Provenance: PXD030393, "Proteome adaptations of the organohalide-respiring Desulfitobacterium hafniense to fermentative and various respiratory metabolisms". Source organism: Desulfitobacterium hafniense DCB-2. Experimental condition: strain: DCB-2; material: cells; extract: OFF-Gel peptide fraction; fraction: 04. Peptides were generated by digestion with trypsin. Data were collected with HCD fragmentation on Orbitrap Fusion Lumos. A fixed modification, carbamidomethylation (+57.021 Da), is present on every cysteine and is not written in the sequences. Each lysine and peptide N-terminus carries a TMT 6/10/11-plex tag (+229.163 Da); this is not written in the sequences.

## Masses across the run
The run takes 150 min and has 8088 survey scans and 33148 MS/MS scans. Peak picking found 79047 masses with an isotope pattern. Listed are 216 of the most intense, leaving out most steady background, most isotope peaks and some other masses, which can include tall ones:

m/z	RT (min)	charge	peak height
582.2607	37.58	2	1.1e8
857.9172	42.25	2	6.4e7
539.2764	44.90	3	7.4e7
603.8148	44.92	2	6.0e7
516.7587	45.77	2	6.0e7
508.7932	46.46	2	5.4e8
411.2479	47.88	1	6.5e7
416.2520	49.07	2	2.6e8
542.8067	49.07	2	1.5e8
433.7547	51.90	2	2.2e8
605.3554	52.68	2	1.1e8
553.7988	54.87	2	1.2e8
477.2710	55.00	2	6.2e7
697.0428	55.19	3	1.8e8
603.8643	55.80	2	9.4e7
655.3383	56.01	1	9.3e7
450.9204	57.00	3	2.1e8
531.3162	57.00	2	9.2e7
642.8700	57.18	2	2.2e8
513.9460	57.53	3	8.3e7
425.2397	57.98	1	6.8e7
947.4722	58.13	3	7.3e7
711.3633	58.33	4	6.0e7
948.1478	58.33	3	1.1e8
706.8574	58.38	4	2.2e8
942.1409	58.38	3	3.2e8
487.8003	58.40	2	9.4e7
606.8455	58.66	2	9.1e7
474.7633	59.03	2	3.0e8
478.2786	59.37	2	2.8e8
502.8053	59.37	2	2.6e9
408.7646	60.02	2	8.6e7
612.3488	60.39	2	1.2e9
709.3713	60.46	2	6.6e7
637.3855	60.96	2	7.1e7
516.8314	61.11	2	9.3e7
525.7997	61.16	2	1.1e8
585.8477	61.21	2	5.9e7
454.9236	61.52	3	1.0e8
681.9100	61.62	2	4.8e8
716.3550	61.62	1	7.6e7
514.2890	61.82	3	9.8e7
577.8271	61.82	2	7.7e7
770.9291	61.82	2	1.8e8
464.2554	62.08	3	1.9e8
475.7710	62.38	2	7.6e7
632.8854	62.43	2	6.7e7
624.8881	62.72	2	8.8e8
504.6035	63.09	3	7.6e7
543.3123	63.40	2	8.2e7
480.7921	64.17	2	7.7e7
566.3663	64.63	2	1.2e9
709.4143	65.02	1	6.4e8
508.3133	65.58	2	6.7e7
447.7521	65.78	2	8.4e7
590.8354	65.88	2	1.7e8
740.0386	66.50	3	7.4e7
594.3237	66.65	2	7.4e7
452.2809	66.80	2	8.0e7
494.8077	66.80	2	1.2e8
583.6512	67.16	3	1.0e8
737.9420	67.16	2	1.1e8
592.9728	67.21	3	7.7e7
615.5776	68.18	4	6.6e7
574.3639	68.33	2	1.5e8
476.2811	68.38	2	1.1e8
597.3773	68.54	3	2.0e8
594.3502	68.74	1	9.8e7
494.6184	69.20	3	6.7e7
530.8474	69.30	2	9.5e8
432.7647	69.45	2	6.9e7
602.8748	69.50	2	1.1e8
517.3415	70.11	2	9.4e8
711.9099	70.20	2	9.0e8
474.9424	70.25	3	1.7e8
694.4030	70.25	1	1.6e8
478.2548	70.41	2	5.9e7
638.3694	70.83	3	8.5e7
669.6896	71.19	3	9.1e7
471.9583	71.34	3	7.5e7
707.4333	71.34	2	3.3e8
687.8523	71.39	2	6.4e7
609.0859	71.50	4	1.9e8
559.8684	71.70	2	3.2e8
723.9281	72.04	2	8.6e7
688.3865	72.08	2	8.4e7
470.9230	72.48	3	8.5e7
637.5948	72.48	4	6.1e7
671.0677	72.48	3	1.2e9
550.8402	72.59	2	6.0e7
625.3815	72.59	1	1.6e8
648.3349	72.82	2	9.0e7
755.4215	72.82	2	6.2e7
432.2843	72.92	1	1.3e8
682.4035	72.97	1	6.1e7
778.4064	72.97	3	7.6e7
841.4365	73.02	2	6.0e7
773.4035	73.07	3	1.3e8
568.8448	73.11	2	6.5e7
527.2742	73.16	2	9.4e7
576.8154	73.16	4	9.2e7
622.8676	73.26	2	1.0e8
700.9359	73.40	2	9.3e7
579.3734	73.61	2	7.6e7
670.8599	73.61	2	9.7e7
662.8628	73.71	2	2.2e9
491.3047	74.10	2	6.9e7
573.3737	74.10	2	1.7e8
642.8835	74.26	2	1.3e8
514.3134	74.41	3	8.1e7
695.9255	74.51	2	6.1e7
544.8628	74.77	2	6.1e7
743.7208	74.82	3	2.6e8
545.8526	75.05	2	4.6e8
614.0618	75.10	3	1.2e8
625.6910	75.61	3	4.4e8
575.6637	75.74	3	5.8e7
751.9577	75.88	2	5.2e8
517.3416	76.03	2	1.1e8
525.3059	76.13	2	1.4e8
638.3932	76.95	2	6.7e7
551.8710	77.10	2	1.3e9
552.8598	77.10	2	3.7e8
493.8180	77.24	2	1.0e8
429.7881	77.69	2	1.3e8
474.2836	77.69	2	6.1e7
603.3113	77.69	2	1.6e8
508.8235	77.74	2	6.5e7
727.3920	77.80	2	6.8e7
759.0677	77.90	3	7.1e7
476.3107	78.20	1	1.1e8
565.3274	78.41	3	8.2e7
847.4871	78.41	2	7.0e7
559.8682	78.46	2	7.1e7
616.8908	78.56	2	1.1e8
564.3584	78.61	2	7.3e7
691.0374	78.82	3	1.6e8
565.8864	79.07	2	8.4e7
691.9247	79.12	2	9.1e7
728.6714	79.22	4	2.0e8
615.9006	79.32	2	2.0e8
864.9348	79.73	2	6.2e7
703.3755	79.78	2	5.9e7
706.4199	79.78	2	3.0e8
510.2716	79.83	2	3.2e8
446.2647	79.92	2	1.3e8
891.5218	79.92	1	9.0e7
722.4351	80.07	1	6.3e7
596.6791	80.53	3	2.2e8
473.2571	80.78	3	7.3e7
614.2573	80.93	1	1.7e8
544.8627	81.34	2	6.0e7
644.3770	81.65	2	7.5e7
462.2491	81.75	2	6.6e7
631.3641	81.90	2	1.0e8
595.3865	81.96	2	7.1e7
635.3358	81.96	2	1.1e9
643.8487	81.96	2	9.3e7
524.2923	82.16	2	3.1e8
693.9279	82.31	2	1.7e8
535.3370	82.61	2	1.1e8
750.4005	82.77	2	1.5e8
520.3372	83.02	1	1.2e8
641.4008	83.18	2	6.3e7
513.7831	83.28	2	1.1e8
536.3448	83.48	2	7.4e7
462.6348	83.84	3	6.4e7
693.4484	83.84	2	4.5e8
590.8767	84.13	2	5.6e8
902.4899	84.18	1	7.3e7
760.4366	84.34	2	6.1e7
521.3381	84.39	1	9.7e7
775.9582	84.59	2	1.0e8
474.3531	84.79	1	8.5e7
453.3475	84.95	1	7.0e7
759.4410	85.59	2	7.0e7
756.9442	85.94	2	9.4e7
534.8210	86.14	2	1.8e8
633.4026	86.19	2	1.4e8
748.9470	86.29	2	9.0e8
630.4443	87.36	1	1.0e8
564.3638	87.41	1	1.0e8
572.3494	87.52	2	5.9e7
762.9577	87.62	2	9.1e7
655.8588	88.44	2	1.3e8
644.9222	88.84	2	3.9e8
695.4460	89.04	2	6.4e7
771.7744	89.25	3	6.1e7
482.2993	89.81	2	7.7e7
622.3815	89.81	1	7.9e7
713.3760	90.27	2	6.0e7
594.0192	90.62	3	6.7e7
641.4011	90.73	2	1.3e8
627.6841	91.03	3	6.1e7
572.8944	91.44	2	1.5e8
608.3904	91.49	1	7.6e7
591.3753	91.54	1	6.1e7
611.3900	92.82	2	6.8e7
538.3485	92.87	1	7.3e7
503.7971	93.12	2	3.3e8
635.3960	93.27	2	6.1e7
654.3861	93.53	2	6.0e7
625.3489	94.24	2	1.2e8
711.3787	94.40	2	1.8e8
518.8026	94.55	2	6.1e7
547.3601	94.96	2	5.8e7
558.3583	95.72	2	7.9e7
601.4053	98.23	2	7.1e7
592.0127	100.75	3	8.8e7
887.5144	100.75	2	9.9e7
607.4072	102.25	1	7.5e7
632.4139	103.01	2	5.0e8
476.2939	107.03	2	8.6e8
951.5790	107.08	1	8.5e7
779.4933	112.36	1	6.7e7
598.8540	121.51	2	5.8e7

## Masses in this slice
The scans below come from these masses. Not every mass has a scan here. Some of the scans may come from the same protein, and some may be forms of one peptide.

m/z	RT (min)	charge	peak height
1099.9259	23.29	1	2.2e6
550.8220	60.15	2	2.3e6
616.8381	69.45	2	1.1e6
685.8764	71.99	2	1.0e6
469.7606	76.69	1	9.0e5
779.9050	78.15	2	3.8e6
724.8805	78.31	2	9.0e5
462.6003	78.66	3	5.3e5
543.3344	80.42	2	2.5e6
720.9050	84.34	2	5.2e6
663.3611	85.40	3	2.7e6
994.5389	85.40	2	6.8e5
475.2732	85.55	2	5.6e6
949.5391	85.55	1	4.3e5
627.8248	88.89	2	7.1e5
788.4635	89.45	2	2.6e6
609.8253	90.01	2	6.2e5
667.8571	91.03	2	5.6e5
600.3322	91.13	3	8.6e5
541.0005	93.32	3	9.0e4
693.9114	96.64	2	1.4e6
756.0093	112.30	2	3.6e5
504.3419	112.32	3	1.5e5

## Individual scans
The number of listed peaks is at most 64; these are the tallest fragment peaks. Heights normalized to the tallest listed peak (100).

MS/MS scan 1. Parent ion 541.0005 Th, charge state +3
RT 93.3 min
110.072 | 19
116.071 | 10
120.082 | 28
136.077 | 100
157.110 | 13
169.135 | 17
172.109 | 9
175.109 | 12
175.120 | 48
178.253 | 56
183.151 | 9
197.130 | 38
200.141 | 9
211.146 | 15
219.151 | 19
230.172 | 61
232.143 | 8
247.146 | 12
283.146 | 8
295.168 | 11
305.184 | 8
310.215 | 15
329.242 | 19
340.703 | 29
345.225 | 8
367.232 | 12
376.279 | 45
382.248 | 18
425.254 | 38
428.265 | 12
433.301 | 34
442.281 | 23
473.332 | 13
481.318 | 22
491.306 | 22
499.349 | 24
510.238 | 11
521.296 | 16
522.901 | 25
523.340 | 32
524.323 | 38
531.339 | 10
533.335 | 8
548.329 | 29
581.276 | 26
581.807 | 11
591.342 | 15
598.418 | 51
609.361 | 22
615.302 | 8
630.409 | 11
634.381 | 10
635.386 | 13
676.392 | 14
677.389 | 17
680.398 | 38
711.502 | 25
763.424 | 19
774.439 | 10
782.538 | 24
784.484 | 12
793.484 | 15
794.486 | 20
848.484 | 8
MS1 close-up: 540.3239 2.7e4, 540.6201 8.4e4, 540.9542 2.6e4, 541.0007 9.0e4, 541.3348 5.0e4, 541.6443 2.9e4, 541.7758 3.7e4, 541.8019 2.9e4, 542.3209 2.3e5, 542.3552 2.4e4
Interpreted peaks:
376.279  y1
433.301  y2
548.329  y3
676.392  y4
329.242  b1
499.349  b3
598.418  b4
711.502  b5
782.538  b6
136.077  immonium Y
230.172  intact tag
Best match: VIGVIAYQDGK
Est. probability: 0.99

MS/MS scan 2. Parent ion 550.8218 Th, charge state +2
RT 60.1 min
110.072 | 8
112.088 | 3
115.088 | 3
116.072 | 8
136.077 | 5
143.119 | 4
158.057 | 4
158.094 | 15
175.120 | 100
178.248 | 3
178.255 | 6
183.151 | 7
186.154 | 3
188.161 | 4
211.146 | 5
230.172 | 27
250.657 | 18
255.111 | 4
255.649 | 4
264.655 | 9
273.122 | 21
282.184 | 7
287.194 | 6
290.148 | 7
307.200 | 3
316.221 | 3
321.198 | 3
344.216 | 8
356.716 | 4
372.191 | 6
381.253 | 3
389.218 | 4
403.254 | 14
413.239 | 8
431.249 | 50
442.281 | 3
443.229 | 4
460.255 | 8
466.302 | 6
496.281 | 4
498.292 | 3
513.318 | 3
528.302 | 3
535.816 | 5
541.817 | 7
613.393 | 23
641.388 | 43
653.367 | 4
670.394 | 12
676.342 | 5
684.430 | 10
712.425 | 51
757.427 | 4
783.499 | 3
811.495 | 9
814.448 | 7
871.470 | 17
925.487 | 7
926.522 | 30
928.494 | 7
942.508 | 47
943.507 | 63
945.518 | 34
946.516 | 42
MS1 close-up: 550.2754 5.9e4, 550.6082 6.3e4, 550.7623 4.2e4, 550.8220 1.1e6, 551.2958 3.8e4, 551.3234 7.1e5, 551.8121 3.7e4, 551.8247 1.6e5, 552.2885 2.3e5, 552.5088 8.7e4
Interpreted peaks:
175.120  y1
290.148  y2
389.218  y3
460.255  y4
670.394  y6
757.427  y7
814.448  y8
287.194  b1
344.216  b2
431.249  b3
528.302  b4
641.388  b5
712.425  b6
811.495  b7
926.522  b8
158.094  y1-NH3
273.122  y2-NH3
372.191  y3-NH3
443.229  y4-NH3
653.367  y6-NH3
413.239  b3-H2O
316.221  a2
403.254  a3
613.393  a5
684.430  a6
783.499  a7
541.817  parent-H2O(2+)
183.151  int. PI-CO
211.146  int. PI
282.184  int. PIA
381.253  int. PIAV
496.281  int. PIAVD
112.088  immonium R-NH3
230.172  intact tag
Best match: GGSPIAVDR
Est. probability: 0.99

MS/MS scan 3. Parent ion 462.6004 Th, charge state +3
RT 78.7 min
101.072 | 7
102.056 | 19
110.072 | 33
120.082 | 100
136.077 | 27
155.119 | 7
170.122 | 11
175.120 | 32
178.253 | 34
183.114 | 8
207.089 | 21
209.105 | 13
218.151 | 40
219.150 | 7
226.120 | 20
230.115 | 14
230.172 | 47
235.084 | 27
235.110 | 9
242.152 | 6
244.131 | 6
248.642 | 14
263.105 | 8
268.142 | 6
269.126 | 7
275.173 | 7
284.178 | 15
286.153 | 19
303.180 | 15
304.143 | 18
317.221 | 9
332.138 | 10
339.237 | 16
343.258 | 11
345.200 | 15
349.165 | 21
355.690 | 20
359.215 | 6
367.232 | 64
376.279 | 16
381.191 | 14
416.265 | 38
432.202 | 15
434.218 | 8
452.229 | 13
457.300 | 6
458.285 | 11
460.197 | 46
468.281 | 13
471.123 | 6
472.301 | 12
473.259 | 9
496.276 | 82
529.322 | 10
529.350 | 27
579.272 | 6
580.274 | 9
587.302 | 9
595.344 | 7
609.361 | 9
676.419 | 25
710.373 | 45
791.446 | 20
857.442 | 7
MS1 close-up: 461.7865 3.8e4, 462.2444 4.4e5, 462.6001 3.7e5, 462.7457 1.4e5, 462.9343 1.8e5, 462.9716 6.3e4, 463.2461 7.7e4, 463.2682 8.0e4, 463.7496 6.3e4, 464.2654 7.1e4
Interpreted peaks:
175.120  y1
303.180  y2
416.265  y3
529.350  y4
676.419  y5
791.446  y6
367.232  b1
496.276  b2
248.642  b2(2+)
595.344  b3
710.373  b4
355.690  b4(2+)
857.442  b5
286.153  y2-NH3
339.237  a1
468.281  a2
235.110  int. DF-CO
242.152  int. IQ
263.105  int. DF
101.072  immonium Q
102.056  immonium E
110.072  immonium H
120.082  immonium F
230.172  intact tag
Best match: HEVDFLIQR
Est. probability: 0.99

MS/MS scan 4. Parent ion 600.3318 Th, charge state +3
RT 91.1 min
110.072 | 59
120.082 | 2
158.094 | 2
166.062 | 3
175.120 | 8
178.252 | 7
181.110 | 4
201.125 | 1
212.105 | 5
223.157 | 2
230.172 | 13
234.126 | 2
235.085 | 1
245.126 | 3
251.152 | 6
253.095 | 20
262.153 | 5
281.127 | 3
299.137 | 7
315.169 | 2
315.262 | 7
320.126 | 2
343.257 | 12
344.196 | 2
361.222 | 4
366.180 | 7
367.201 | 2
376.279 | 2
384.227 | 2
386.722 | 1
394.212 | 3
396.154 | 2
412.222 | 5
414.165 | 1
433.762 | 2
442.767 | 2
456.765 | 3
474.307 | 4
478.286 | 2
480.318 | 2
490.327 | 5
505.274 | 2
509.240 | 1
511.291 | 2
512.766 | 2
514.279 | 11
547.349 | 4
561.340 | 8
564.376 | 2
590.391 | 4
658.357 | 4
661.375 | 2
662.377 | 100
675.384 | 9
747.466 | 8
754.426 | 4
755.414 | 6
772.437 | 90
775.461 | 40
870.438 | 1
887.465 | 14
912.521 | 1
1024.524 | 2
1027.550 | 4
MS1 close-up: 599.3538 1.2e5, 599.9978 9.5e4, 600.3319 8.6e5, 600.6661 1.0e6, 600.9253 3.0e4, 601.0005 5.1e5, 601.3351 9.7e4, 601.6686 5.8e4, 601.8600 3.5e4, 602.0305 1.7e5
Interpreted peaks:
175.120  y1
262.153  y2
361.222  y3
474.307  y4
561.340  y5
675.384  y6
772.437  y7
386.722  y7(2+)
887.465  y8
1024.524  y9
512.766  y9(2+)
343.257  b1
490.327  b2
547.349  b3
662.377  b4
775.461  b5
912.521  b6
456.765  b6(2+)
1027.550  b7
514.279  b7(2+)
158.094  y1-NH3
245.126  y2-NH3
344.196  y3-NH3
658.357  y6-NH3
754.426  y7-H2O
755.414  y7-NH3
870.438  y8-NH3
505.274  b7-H2O(2+)
315.262  a1
747.466  a5
201.125  int. SL
212.105  int. PN
223.157  int. LH-CO
251.152  int. LH
253.095  int. HD
281.127  int. PNS-H2O
299.137  int. PNS
315.169  int. NSL
320.126  int. FGD
366.180  int. DLH
412.222  int. PNSL
414.165  int. DPNS
511.291  int. PNSLV
110.072  immonium H
120.082  immonium F
230.172  intact tag
Best match: IFGDLHDPNSLVSR
Est. probability: 0.99

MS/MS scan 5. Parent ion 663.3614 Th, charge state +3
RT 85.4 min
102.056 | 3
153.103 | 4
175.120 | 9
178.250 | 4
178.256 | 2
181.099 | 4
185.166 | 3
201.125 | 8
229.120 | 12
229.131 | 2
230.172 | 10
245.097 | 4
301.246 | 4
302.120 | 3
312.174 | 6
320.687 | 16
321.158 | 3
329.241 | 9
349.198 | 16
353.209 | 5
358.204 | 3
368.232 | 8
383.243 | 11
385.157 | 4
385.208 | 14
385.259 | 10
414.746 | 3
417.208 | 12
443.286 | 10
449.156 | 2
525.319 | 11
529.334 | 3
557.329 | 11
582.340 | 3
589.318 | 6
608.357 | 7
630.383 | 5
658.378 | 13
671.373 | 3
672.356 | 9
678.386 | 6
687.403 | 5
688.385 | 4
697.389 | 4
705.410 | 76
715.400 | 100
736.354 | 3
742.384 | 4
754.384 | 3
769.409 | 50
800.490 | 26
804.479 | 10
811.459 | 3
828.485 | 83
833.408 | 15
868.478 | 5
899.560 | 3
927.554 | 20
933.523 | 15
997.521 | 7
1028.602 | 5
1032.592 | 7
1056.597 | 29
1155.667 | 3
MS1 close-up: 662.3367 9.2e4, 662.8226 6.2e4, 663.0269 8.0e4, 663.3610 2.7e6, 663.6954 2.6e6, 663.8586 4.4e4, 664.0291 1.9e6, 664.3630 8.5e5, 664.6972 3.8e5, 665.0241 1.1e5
Interpreted peaks:
175.120  y1
385.259  y3
589.318  y5
736.354  y6
833.408  y7
417.208  y7(2+)
329.241  b1
443.286  b2
557.329  b3
658.378  b4
715.400  b5
828.485  b6
927.554  b7
1056.597  b8
1155.667  b9
368.232  y3-NH3
525.319  y5-CH4SO
672.356  y6-CH4SO
769.409  y7-CH4SO
385.208  y7-CH4SO(2+)
868.478  y8-CH4SO
997.521  y9-CH4SO
697.389  b5-H2O
811.459  b6-NH3
301.246  a1
529.334  a3
630.383  a4
687.403  a5
800.490  a6
899.560  a7
1028.602  a8
201.125  int. VE-CO
229.120  int. VE
245.097  int. PM[Oxidation]
302.120  int. PM[Oxidation]G
449.156  int. PM[Oxidation]GM[Oxidation]
102.056  immonium E
230.172  intact tag
Best match: VNNTGLVEVPM[Oxidation]GM[Oxidation]PLR
Est. probability: 0.99

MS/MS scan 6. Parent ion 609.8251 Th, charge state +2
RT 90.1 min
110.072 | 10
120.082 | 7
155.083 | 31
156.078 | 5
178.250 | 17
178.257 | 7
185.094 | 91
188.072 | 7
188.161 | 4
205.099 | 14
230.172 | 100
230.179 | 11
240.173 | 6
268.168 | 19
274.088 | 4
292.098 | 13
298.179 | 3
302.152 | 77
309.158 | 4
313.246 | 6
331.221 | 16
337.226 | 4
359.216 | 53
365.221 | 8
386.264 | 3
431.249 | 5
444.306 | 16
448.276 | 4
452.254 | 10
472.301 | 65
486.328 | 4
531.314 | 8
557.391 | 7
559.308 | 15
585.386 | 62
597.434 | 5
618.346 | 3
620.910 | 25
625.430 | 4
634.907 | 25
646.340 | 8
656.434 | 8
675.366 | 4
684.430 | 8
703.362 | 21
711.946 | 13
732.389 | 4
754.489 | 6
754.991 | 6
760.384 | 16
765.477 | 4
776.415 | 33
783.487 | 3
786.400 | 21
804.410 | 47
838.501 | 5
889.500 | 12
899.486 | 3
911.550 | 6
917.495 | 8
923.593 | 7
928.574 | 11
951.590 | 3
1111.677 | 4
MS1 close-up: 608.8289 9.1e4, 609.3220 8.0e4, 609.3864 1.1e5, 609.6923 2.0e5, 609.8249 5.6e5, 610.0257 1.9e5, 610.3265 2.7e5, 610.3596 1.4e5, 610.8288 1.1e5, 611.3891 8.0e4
Interpreted peaks:
205.099  y1
302.152  y2
431.249  b3
559.308  b4
646.340  b5
703.362  b6
804.410  b7
917.495  b8
786.400  b7-H2O
899.486  b8-H2O
531.314  a4
618.346  a5
675.366  a6
776.415  a7
889.500  a8
230.172  intact tag
Best match: SGGQSGTIPW
Est. probability: 0.99

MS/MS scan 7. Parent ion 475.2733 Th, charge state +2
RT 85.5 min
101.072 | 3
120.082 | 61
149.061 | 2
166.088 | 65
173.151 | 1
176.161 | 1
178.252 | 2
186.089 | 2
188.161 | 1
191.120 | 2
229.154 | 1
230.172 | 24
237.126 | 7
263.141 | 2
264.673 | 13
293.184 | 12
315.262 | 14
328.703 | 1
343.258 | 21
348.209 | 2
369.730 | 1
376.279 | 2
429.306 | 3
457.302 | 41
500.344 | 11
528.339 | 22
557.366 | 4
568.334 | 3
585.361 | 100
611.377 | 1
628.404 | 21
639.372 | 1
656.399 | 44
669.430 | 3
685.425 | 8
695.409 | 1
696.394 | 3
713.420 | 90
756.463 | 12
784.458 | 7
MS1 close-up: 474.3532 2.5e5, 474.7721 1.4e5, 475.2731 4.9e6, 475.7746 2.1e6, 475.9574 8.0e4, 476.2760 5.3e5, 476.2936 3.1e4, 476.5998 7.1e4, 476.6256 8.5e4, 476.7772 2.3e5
Interpreted peaks:
166.088  y1
237.126  y2
343.258  b1
457.302  b2
528.339  b3
585.361  b4
656.399  b5
713.420  b6
784.458  b7
568.334  b4-NH3
639.372  b5-NH3
695.409  b6-H2O
696.394  b6-NH3
315.262  a1
429.306  a2
500.344  a3
557.366  a4
628.404  a5
685.425  a6
756.463  a7
186.089  int. NA
120.082  immonium F
230.172  intact tag
Best match: INAGAGAF
Est. probability: 0.99

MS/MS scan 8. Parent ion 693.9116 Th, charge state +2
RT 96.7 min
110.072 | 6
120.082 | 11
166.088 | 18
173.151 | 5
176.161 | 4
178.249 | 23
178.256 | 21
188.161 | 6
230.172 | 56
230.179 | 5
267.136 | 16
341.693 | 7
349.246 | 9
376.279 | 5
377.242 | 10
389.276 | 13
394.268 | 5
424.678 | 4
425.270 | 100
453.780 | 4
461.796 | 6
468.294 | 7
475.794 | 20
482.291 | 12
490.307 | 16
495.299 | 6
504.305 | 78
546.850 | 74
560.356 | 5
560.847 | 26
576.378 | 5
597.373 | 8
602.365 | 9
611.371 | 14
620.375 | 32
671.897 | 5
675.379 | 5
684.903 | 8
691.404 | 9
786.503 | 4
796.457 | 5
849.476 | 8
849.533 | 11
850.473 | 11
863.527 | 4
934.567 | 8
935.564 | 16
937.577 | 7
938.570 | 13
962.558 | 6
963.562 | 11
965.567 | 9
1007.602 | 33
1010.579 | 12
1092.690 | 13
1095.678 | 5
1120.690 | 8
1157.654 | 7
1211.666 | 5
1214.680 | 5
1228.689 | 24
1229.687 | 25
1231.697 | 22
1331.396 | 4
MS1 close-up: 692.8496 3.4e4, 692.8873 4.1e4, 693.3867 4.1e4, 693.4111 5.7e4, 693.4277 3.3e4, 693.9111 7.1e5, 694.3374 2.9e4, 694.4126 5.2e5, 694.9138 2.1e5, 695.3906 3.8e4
Interpreted peaks:
166.088  y1
267.136  y2
1010.579  y7
377.242  b1
849.533  b3
475.794  b4(2+)
1007.602  b5
504.305  b5(2+)
1120.690  b6
560.847  b6(2+)
611.371  b7(2+)
495.299  b5-H2O(2+)
602.365  b7-H2O(2+)
349.246  a1
1092.690  a6
684.903  parent-H2O(2+)
120.082  immonium F
230.172  intact tag
Best match: FKDTGITF
Est. probability: 0.98

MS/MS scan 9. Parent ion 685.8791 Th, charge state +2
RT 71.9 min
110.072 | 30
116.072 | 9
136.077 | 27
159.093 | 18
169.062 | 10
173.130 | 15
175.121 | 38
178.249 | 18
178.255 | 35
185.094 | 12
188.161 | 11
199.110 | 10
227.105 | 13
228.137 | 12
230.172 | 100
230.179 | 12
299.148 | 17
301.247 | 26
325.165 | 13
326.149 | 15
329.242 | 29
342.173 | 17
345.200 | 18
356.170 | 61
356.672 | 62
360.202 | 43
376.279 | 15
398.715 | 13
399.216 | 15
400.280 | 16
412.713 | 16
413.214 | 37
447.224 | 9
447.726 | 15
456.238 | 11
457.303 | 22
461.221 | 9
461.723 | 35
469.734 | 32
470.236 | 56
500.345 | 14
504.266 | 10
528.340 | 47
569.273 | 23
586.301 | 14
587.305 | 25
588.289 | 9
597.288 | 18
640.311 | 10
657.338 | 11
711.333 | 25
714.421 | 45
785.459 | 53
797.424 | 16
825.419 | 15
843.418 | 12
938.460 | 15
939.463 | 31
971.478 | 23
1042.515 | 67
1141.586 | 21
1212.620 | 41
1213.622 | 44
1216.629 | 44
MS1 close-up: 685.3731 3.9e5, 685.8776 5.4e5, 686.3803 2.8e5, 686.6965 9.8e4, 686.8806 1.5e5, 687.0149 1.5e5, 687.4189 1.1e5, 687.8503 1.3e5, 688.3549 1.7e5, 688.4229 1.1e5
Interpreted peaks:
175.121  y1
360.202  y3
586.301  y5
657.338  y6
843.418  y7
971.478  y9
1042.515  y10
329.242  b1
400.280  b2
457.303  b3
528.340  b4
714.421  b5
785.459  b6
569.273  y5-NH3
640.311  y6-NH3
301.247  a1
500.345  a4
159.093  immonium W
230.172  intact tag
Best match: VAGAWAPEGQR
Est. probability: 0.99

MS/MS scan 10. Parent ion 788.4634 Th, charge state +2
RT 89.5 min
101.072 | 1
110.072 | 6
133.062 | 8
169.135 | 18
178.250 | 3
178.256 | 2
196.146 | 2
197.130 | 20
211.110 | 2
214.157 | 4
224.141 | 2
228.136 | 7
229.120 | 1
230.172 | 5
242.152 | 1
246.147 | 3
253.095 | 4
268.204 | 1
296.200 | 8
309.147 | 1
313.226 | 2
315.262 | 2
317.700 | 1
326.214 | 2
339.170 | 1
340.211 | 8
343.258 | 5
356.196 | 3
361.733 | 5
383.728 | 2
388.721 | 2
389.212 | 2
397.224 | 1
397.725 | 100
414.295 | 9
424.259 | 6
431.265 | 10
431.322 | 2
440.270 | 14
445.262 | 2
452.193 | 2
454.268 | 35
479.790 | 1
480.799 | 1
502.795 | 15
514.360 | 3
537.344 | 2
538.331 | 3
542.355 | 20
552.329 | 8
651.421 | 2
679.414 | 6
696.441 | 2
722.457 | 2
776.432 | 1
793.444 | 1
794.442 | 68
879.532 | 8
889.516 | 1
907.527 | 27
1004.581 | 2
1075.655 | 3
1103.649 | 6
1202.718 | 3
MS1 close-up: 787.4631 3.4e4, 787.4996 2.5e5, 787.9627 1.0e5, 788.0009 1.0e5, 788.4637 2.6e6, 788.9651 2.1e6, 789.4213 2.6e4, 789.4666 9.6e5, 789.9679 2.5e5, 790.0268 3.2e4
Interpreted peaks:
133.062  y1
246.147  y2
343.258  b1
414.295  b2
542.355  b3
679.414  b4
794.442  b5
907.527  b6
454.268  b6(2+)
1004.581  b7
502.795  b7(2+)
1103.649  b8
552.329  b8(2+)
1202.718  b9
228.136  y2-H2O
229.120  y2-NH3
356.196  y3-H2O
776.432  b5-H2O
889.516  b6-H2O
445.262  b6-H2O(2+)
315.262  a1
514.360  a3
651.421  a4
879.532  a6
1075.655  a8
169.135  int. PV-CO
197.130  int. PV
214.157  int. QI-CO
242.152  int. QI
253.095  int. HD
296.200  int. PVV
424.259  int. PVVQ
452.193  int. AQHD
537.344  int. PVVQI
101.072  immonium Q
110.072  immonium H
230.172  intact tag
Best match: IAQHDIPVVQIN
Est. probability: 0.99

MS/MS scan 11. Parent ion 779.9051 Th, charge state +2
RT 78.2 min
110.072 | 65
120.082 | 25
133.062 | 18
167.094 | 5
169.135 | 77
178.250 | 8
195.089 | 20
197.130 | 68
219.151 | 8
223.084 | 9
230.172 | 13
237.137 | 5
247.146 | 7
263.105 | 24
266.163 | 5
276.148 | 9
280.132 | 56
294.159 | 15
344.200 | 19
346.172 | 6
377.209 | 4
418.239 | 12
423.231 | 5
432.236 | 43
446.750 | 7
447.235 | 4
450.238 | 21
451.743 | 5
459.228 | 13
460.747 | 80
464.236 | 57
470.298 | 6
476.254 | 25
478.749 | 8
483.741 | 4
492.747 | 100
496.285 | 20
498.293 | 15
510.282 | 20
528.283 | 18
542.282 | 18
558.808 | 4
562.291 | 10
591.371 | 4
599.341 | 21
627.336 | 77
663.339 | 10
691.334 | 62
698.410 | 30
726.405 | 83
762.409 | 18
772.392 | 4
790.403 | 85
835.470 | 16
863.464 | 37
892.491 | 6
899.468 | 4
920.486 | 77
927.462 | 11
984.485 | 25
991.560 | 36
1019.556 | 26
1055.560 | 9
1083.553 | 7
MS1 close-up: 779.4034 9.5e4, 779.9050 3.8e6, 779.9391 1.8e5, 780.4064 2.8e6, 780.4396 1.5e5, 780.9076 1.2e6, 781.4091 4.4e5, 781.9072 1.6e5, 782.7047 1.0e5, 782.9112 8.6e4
Interpreted peaks:
133.062  y1
280.132  y2
476.254  y4
377.209  b1
562.291  b3
691.334  b4
790.403  b5
927.462  b6
464.236  b6(2+)
984.485  b7
492.747  b7(2+)
1083.553  b8
542.282  b8(2+)
263.105  y2-NH3
459.228  y4-NH3
498.293  b3-CH4SO
627.336  b4-CH4SO
726.405  b5-CH4SO
772.392  b5-H2O
863.464  b6-CH4SO
920.486  b7-CH4SO
483.741  b7-H2O(2+)
1019.556  b8-CH4SO
663.339  a4
762.409  a5
899.468  a6
1055.560  a8
294.159  int. VHG
344.200  int. PVF
110.072  immonium H
120.082  immonium F
230.172  intact tag
Best match: M[Oxidation]GQEVHGVPVFN
Est. probability: 0.99

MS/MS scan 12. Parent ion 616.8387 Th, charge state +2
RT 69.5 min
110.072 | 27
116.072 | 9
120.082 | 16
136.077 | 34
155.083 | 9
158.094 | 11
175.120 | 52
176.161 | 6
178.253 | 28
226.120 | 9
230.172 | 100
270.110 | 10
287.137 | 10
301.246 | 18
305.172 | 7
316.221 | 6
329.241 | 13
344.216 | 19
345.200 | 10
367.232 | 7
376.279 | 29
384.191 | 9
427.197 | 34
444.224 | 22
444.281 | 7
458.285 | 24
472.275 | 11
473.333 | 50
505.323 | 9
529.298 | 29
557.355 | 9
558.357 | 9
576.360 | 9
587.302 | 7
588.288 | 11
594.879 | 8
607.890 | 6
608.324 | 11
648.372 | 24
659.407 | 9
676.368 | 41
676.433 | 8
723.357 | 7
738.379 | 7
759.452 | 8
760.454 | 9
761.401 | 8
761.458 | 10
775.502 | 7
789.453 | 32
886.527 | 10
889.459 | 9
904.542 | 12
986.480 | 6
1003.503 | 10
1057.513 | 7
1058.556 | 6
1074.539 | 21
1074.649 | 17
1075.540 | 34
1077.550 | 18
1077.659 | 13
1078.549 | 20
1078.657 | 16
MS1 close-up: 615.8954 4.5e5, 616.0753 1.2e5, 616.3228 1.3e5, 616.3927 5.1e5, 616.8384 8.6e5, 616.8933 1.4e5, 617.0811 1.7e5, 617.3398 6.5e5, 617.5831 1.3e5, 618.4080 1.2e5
Interpreted peaks:
175.120  y1
444.224  y4
761.401  y7
889.459  y8
344.216  b1
472.275  b2
529.298  b3
676.368  b4
789.453  b5
1058.556  b8
158.094  y1-NH3
427.197  y4-NH3
316.221  a1
444.281  a2
648.372  a4
761.458  a5
608.324  parent-NH3(2+)
270.110  int. PGD
120.082  immonium F
230.172  intact tag
Best match: NQGFLPGDR
Est. probability: 0.99

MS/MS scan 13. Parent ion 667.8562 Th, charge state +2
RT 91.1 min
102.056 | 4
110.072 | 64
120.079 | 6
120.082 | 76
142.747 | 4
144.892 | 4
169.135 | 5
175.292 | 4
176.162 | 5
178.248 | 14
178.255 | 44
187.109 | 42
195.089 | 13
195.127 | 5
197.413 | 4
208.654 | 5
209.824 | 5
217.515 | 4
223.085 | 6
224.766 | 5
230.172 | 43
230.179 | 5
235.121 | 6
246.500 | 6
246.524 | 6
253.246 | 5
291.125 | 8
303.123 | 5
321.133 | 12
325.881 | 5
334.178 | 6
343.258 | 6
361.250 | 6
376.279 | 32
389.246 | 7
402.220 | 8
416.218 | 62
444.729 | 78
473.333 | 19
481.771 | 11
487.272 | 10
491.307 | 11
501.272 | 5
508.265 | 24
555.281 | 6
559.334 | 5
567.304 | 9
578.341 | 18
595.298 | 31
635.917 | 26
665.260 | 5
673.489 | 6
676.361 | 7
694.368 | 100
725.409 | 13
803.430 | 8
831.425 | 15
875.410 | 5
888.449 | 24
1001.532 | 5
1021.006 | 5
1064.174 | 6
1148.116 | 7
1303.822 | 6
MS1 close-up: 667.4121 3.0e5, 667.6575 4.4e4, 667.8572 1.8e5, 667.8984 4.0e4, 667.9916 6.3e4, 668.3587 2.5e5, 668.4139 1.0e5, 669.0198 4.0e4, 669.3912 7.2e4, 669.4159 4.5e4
Interpreted peaks:
187.109  y2
334.178  y3
508.265  b2
595.298  b3
694.368  b4
831.425  b5
416.218  b5(2+)
888.449  b6
444.729  b6(2+)
1001.532  b7
501.272  b7(2+)
676.361  b4-H2O
567.304  a3
803.430  a5
195.089  int. HG
110.072  immonium H
120.082  immonium F
230.172  intact tag
Best match: YDSVHGIFPA
Est. probability: 0.99

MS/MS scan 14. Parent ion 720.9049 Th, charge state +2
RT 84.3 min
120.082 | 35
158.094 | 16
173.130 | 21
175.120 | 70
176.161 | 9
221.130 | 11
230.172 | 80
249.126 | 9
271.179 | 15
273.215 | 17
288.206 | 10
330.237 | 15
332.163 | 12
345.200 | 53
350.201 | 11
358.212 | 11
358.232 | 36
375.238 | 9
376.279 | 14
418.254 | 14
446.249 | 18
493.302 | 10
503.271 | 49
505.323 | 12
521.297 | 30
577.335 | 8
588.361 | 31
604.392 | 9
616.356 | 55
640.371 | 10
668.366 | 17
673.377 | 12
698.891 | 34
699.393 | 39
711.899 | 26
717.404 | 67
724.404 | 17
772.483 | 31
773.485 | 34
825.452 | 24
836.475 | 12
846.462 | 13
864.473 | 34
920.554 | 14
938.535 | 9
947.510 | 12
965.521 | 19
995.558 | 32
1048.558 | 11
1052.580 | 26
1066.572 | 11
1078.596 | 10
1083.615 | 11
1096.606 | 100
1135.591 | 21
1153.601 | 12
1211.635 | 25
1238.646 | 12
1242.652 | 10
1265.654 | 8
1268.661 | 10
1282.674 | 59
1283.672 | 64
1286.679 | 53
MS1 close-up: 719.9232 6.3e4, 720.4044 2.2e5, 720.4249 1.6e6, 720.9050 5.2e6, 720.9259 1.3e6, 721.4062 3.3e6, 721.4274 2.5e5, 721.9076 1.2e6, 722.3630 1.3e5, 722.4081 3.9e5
Interpreted peaks:
175.120  y1
288.206  y2
375.238  y3
577.335  y5
724.404  y6
825.452  y7
938.535  y8
995.558  y9
1096.606  y10
345.200  b1
446.249  b2
503.271  b3
616.356  b4
717.404  b5
864.473  b6
965.521  b7
1066.572  b8
1153.601  b9
158.094  y1-NH3
271.179  y2-NH3
358.212  y3-NH3
1078.596  y10-H2O
699.393  b5-H2O
846.462  b6-H2O
947.510  b7-H2O
1048.558  b8-H2O
1135.591  b9-H2O
418.254  a2
588.361  a4
836.475  a6
711.899  parent-H2O(2+)
221.130  int. TF-CO
249.126  int. TF
120.082  immonium F
230.172  intact tag
Best match: DTGITFTTSIR
Est. probability: 0.99

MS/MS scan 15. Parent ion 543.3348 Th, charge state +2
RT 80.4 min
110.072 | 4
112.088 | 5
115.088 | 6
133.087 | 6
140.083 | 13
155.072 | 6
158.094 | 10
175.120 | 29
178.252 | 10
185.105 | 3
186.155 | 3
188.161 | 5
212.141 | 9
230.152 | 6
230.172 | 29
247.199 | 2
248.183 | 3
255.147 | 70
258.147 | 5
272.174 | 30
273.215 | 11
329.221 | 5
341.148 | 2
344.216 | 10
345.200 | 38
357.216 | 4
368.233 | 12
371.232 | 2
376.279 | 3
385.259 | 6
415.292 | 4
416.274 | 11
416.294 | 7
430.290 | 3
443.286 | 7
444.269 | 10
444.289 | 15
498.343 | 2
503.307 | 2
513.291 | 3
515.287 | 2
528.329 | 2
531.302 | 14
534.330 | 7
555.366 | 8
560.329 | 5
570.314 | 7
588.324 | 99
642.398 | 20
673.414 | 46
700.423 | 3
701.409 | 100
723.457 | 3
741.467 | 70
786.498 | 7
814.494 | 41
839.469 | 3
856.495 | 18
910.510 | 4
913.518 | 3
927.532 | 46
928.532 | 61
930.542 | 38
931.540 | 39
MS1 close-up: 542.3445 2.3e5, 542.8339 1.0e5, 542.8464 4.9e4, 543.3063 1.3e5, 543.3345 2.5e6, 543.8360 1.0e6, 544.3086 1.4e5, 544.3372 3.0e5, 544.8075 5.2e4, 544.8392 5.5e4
Interpreted peaks:
175.120  y1
272.174  y2
385.259  y3
498.343  y4
555.366  y5
642.398  y6
741.467  y7
345.200  b1
444.269  b2
531.302  b3
588.324  b4
701.409  b5
814.494  b6
158.094  y1-NH3
255.147  y2-NH3
368.233  y3-NH3
723.457  y7-H2O
513.291  b3-H2O
570.314  b4-H2O
416.274  a2
503.307  a3
560.329  a4
673.414  a5
786.498  a6
534.330  parent-H2O(2+)
258.147  int. SGI
357.216  int. VSGI
371.232  int. SGIL
112.088  immonium R-NH3
230.172  intact tag
Best match: DVSGILPR
Est. probability: 0.99

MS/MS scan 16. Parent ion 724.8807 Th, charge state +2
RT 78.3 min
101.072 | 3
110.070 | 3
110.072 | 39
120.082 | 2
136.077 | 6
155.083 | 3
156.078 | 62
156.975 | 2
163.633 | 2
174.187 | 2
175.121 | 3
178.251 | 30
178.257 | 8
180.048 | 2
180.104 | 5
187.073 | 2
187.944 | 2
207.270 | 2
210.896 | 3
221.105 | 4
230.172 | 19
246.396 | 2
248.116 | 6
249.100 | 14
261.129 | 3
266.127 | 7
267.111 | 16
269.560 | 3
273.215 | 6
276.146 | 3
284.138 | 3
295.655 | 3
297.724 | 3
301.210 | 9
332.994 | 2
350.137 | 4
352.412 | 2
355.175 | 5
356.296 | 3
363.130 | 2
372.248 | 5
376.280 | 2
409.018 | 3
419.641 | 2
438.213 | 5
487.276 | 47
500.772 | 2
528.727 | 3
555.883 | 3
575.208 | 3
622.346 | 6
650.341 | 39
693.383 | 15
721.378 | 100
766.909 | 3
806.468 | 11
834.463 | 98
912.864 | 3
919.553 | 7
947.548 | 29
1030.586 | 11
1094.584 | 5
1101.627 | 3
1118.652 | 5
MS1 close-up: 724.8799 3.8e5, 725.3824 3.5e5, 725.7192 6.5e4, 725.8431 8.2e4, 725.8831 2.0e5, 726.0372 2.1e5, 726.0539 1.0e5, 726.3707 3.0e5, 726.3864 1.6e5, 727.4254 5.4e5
Interpreted peaks:
156.078  y1
284.138  y2
355.175  y3
301.210  b1
372.248  b2
487.276  b3
650.341  b4
721.378  b5
834.463  b6
947.548  b7
1094.584  b8
266.127  y2-H2O
267.111  y2-NH3
438.213  y4-CH4SO
1030.586  b8-CH4SO
1101.627  b9-CH4SO
273.215  a1
622.346  a4
693.383  a5
806.468  a6
919.553  a7
187.073  int. AD
261.129  int. IM[Oxidation]
350.137  int. ADY
101.072  immonium Q
110.072  immonium H
136.077  immonium Y
230.172  intact tag
Best match: AADYALIM[Oxidation]AQH
Est. probability: 0.99

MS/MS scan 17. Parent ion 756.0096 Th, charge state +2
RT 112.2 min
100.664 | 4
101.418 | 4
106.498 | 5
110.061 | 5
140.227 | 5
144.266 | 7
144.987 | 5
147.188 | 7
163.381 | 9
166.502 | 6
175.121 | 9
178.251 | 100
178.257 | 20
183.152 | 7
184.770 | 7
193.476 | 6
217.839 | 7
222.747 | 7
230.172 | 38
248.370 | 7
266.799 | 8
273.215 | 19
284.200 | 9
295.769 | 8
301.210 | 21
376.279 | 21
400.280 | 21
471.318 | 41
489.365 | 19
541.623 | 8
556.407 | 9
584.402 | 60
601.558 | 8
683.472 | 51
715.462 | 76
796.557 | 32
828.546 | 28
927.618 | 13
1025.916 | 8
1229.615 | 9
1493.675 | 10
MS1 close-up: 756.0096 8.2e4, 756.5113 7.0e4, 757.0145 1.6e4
Interpreted peaks:
376.279  y1
489.365  y2
715.462  y4
828.546  y5
927.618  y6
301.210  b1
400.280  b2
471.318  b3
584.402  b4
683.472  b5
796.557  b6
273.215  a1
556.407  a4
284.200  int. VAL
230.172  intact tag
Best match: AVALVLPELK
Est. probability: 0.99

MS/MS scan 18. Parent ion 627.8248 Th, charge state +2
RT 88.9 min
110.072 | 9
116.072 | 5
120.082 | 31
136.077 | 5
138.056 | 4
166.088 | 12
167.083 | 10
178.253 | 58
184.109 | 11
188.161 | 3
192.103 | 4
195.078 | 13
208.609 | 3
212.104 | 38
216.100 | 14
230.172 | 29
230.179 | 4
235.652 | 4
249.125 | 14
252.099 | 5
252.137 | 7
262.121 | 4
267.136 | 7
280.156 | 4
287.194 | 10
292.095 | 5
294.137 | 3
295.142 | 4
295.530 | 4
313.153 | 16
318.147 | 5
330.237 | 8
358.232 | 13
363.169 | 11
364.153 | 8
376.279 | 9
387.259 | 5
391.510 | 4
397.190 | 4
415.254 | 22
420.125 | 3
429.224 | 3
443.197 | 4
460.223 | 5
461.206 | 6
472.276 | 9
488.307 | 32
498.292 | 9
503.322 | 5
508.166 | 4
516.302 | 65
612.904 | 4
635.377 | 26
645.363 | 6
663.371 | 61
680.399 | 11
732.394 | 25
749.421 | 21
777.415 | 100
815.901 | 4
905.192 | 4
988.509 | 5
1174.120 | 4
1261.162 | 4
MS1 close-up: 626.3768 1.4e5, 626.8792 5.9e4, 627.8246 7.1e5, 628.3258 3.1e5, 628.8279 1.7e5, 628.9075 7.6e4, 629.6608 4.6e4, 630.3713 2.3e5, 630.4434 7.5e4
Interpreted peaks:
166.088  y1
267.136  y2
287.194  b1
358.232  b2
415.254  b3
516.302  b4
663.371  b5
777.415  b6
988.509  b8
249.125  y2-H2O
363.169  y3-H2O
364.153  y3-NH3
460.223  y4-H2O
461.206  y4-NH3
498.292  b4-H2O
645.363  b5-H2O
330.237  a2
387.259  a3
488.307  a4
635.377  a5
749.421  a6
184.109  int. NP-CO
212.104  int. NP
216.100  int. NT
262.121  int. FN
295.142  int. PNT-H2O
313.153  int. PNT
120.082  immonium F
230.172  intact tag
Best match: GAGTFNPNTF
Est. probability: 0.99

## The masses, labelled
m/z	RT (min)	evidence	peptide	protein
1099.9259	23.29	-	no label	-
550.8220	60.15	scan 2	GGSPIAVDR	pfkA
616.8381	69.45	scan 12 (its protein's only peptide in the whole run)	NQGFLPGDR	rsgA (rests on one peptide)
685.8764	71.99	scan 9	VAGAWAPEGQR	CoA-binding domain protein (B8G049)
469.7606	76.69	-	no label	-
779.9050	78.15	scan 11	M[Oxidation]GQEVHGVPVFN	CoA-binding domain protein (B8G049)
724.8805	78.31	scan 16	AADYALIM[Oxidation]AQH	UspA domain protein (B8FXL6)
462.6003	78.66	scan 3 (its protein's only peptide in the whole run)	HEVDFLIQR	ATPase (B8FY19) (rests on one peptide)
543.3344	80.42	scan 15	DVSGILPR	pfkA
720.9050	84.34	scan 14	DTGITFTTSIR	UspA domain protein (B8FXL6)
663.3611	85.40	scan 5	VNNTGLVEVPM[Oxidation]GM[Oxidation]PLR	NADH dehydrogenase (Quinone) (B8FNS8)
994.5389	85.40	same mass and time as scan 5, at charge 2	VNNTGLVEVPM[Oxidation]GM[Oxidation]PLR	NADH dehydrogenase (Quinone) (B8FNS8)
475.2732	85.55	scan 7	INAGAGAF	NADH dehydrogenase (Quinone) (B8FNS8)
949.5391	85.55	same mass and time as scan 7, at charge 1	INAGAGAF	NADH dehydrogenase (Quinone) (B8FNS8)
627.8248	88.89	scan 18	GAGTFNPNTF	glyQ
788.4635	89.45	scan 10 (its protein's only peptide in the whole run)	IAQHDIPVVQIN	Hydrogenase accessory protein HypB (B8G0K0) (rests on one peptide)
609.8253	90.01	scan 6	SGGQSGTIPW	CoA-binding domain protein (B8G049)
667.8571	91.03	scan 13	YDSVHGIFPA	Glyceraldehyde-3-phosphate dehydrogenase (B8FX86)
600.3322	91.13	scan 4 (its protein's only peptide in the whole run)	IFGDLHDPNSLVSR	4Fe-4S ferredoxin iron-sulfur binding domain protein (B8FZ26) (rests on one peptide)
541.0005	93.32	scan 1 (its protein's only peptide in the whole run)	VIGVIAYQDGK	Fumarate reductase/succinate dehydrogenase flavoprotein domain protein (B8FWV5) (rests on one peptide)
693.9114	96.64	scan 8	FKDTGITF	UspA domain protein (B8FXL6)
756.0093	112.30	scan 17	AVALVLPELK	Glyceraldehyde-3-phosphate dehydrogenase (B8FX86)
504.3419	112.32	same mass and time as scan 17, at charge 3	AVALVLPELK	Glyceraldehyde-3-phosphate dehydrogenase (B8FX86)

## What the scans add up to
- Scans 2 and 15: 2 peptides of ATP-dependent 6-phosphofructokinase (pfkA, B8FUE2). These scans cover residues 70-77 and 301-309 of its 373 residues.
- Scans 5 and 7: 2 peptides of NADH dehydrogenase (Quinone) (Dhaf_1397, B8FNS8). These scans cover residues 275-282 and 360-375 of its 597 residues.
- Scans 6, 9 and 11: 3 peptides of CoA-binding domain protein (Dhaf_3087, B8G049). These scans cover residues 44-55, 161-170 and 242-252 of its 298 residues.
- Scans 8, 14 and 16: 3 peptides of UspA domain protein (Dhaf_4616, B8FXL6). These scans cover residues 18-28 and 75-87 of its 141 residues.
- Scans 13 and 17: 2 peptides of Glyceraldehyde-3-phosphate dehydrogenase (Dhaf_2781, B8FX86). These scans cover residues 47-56 and 215-224 of its 334 residues.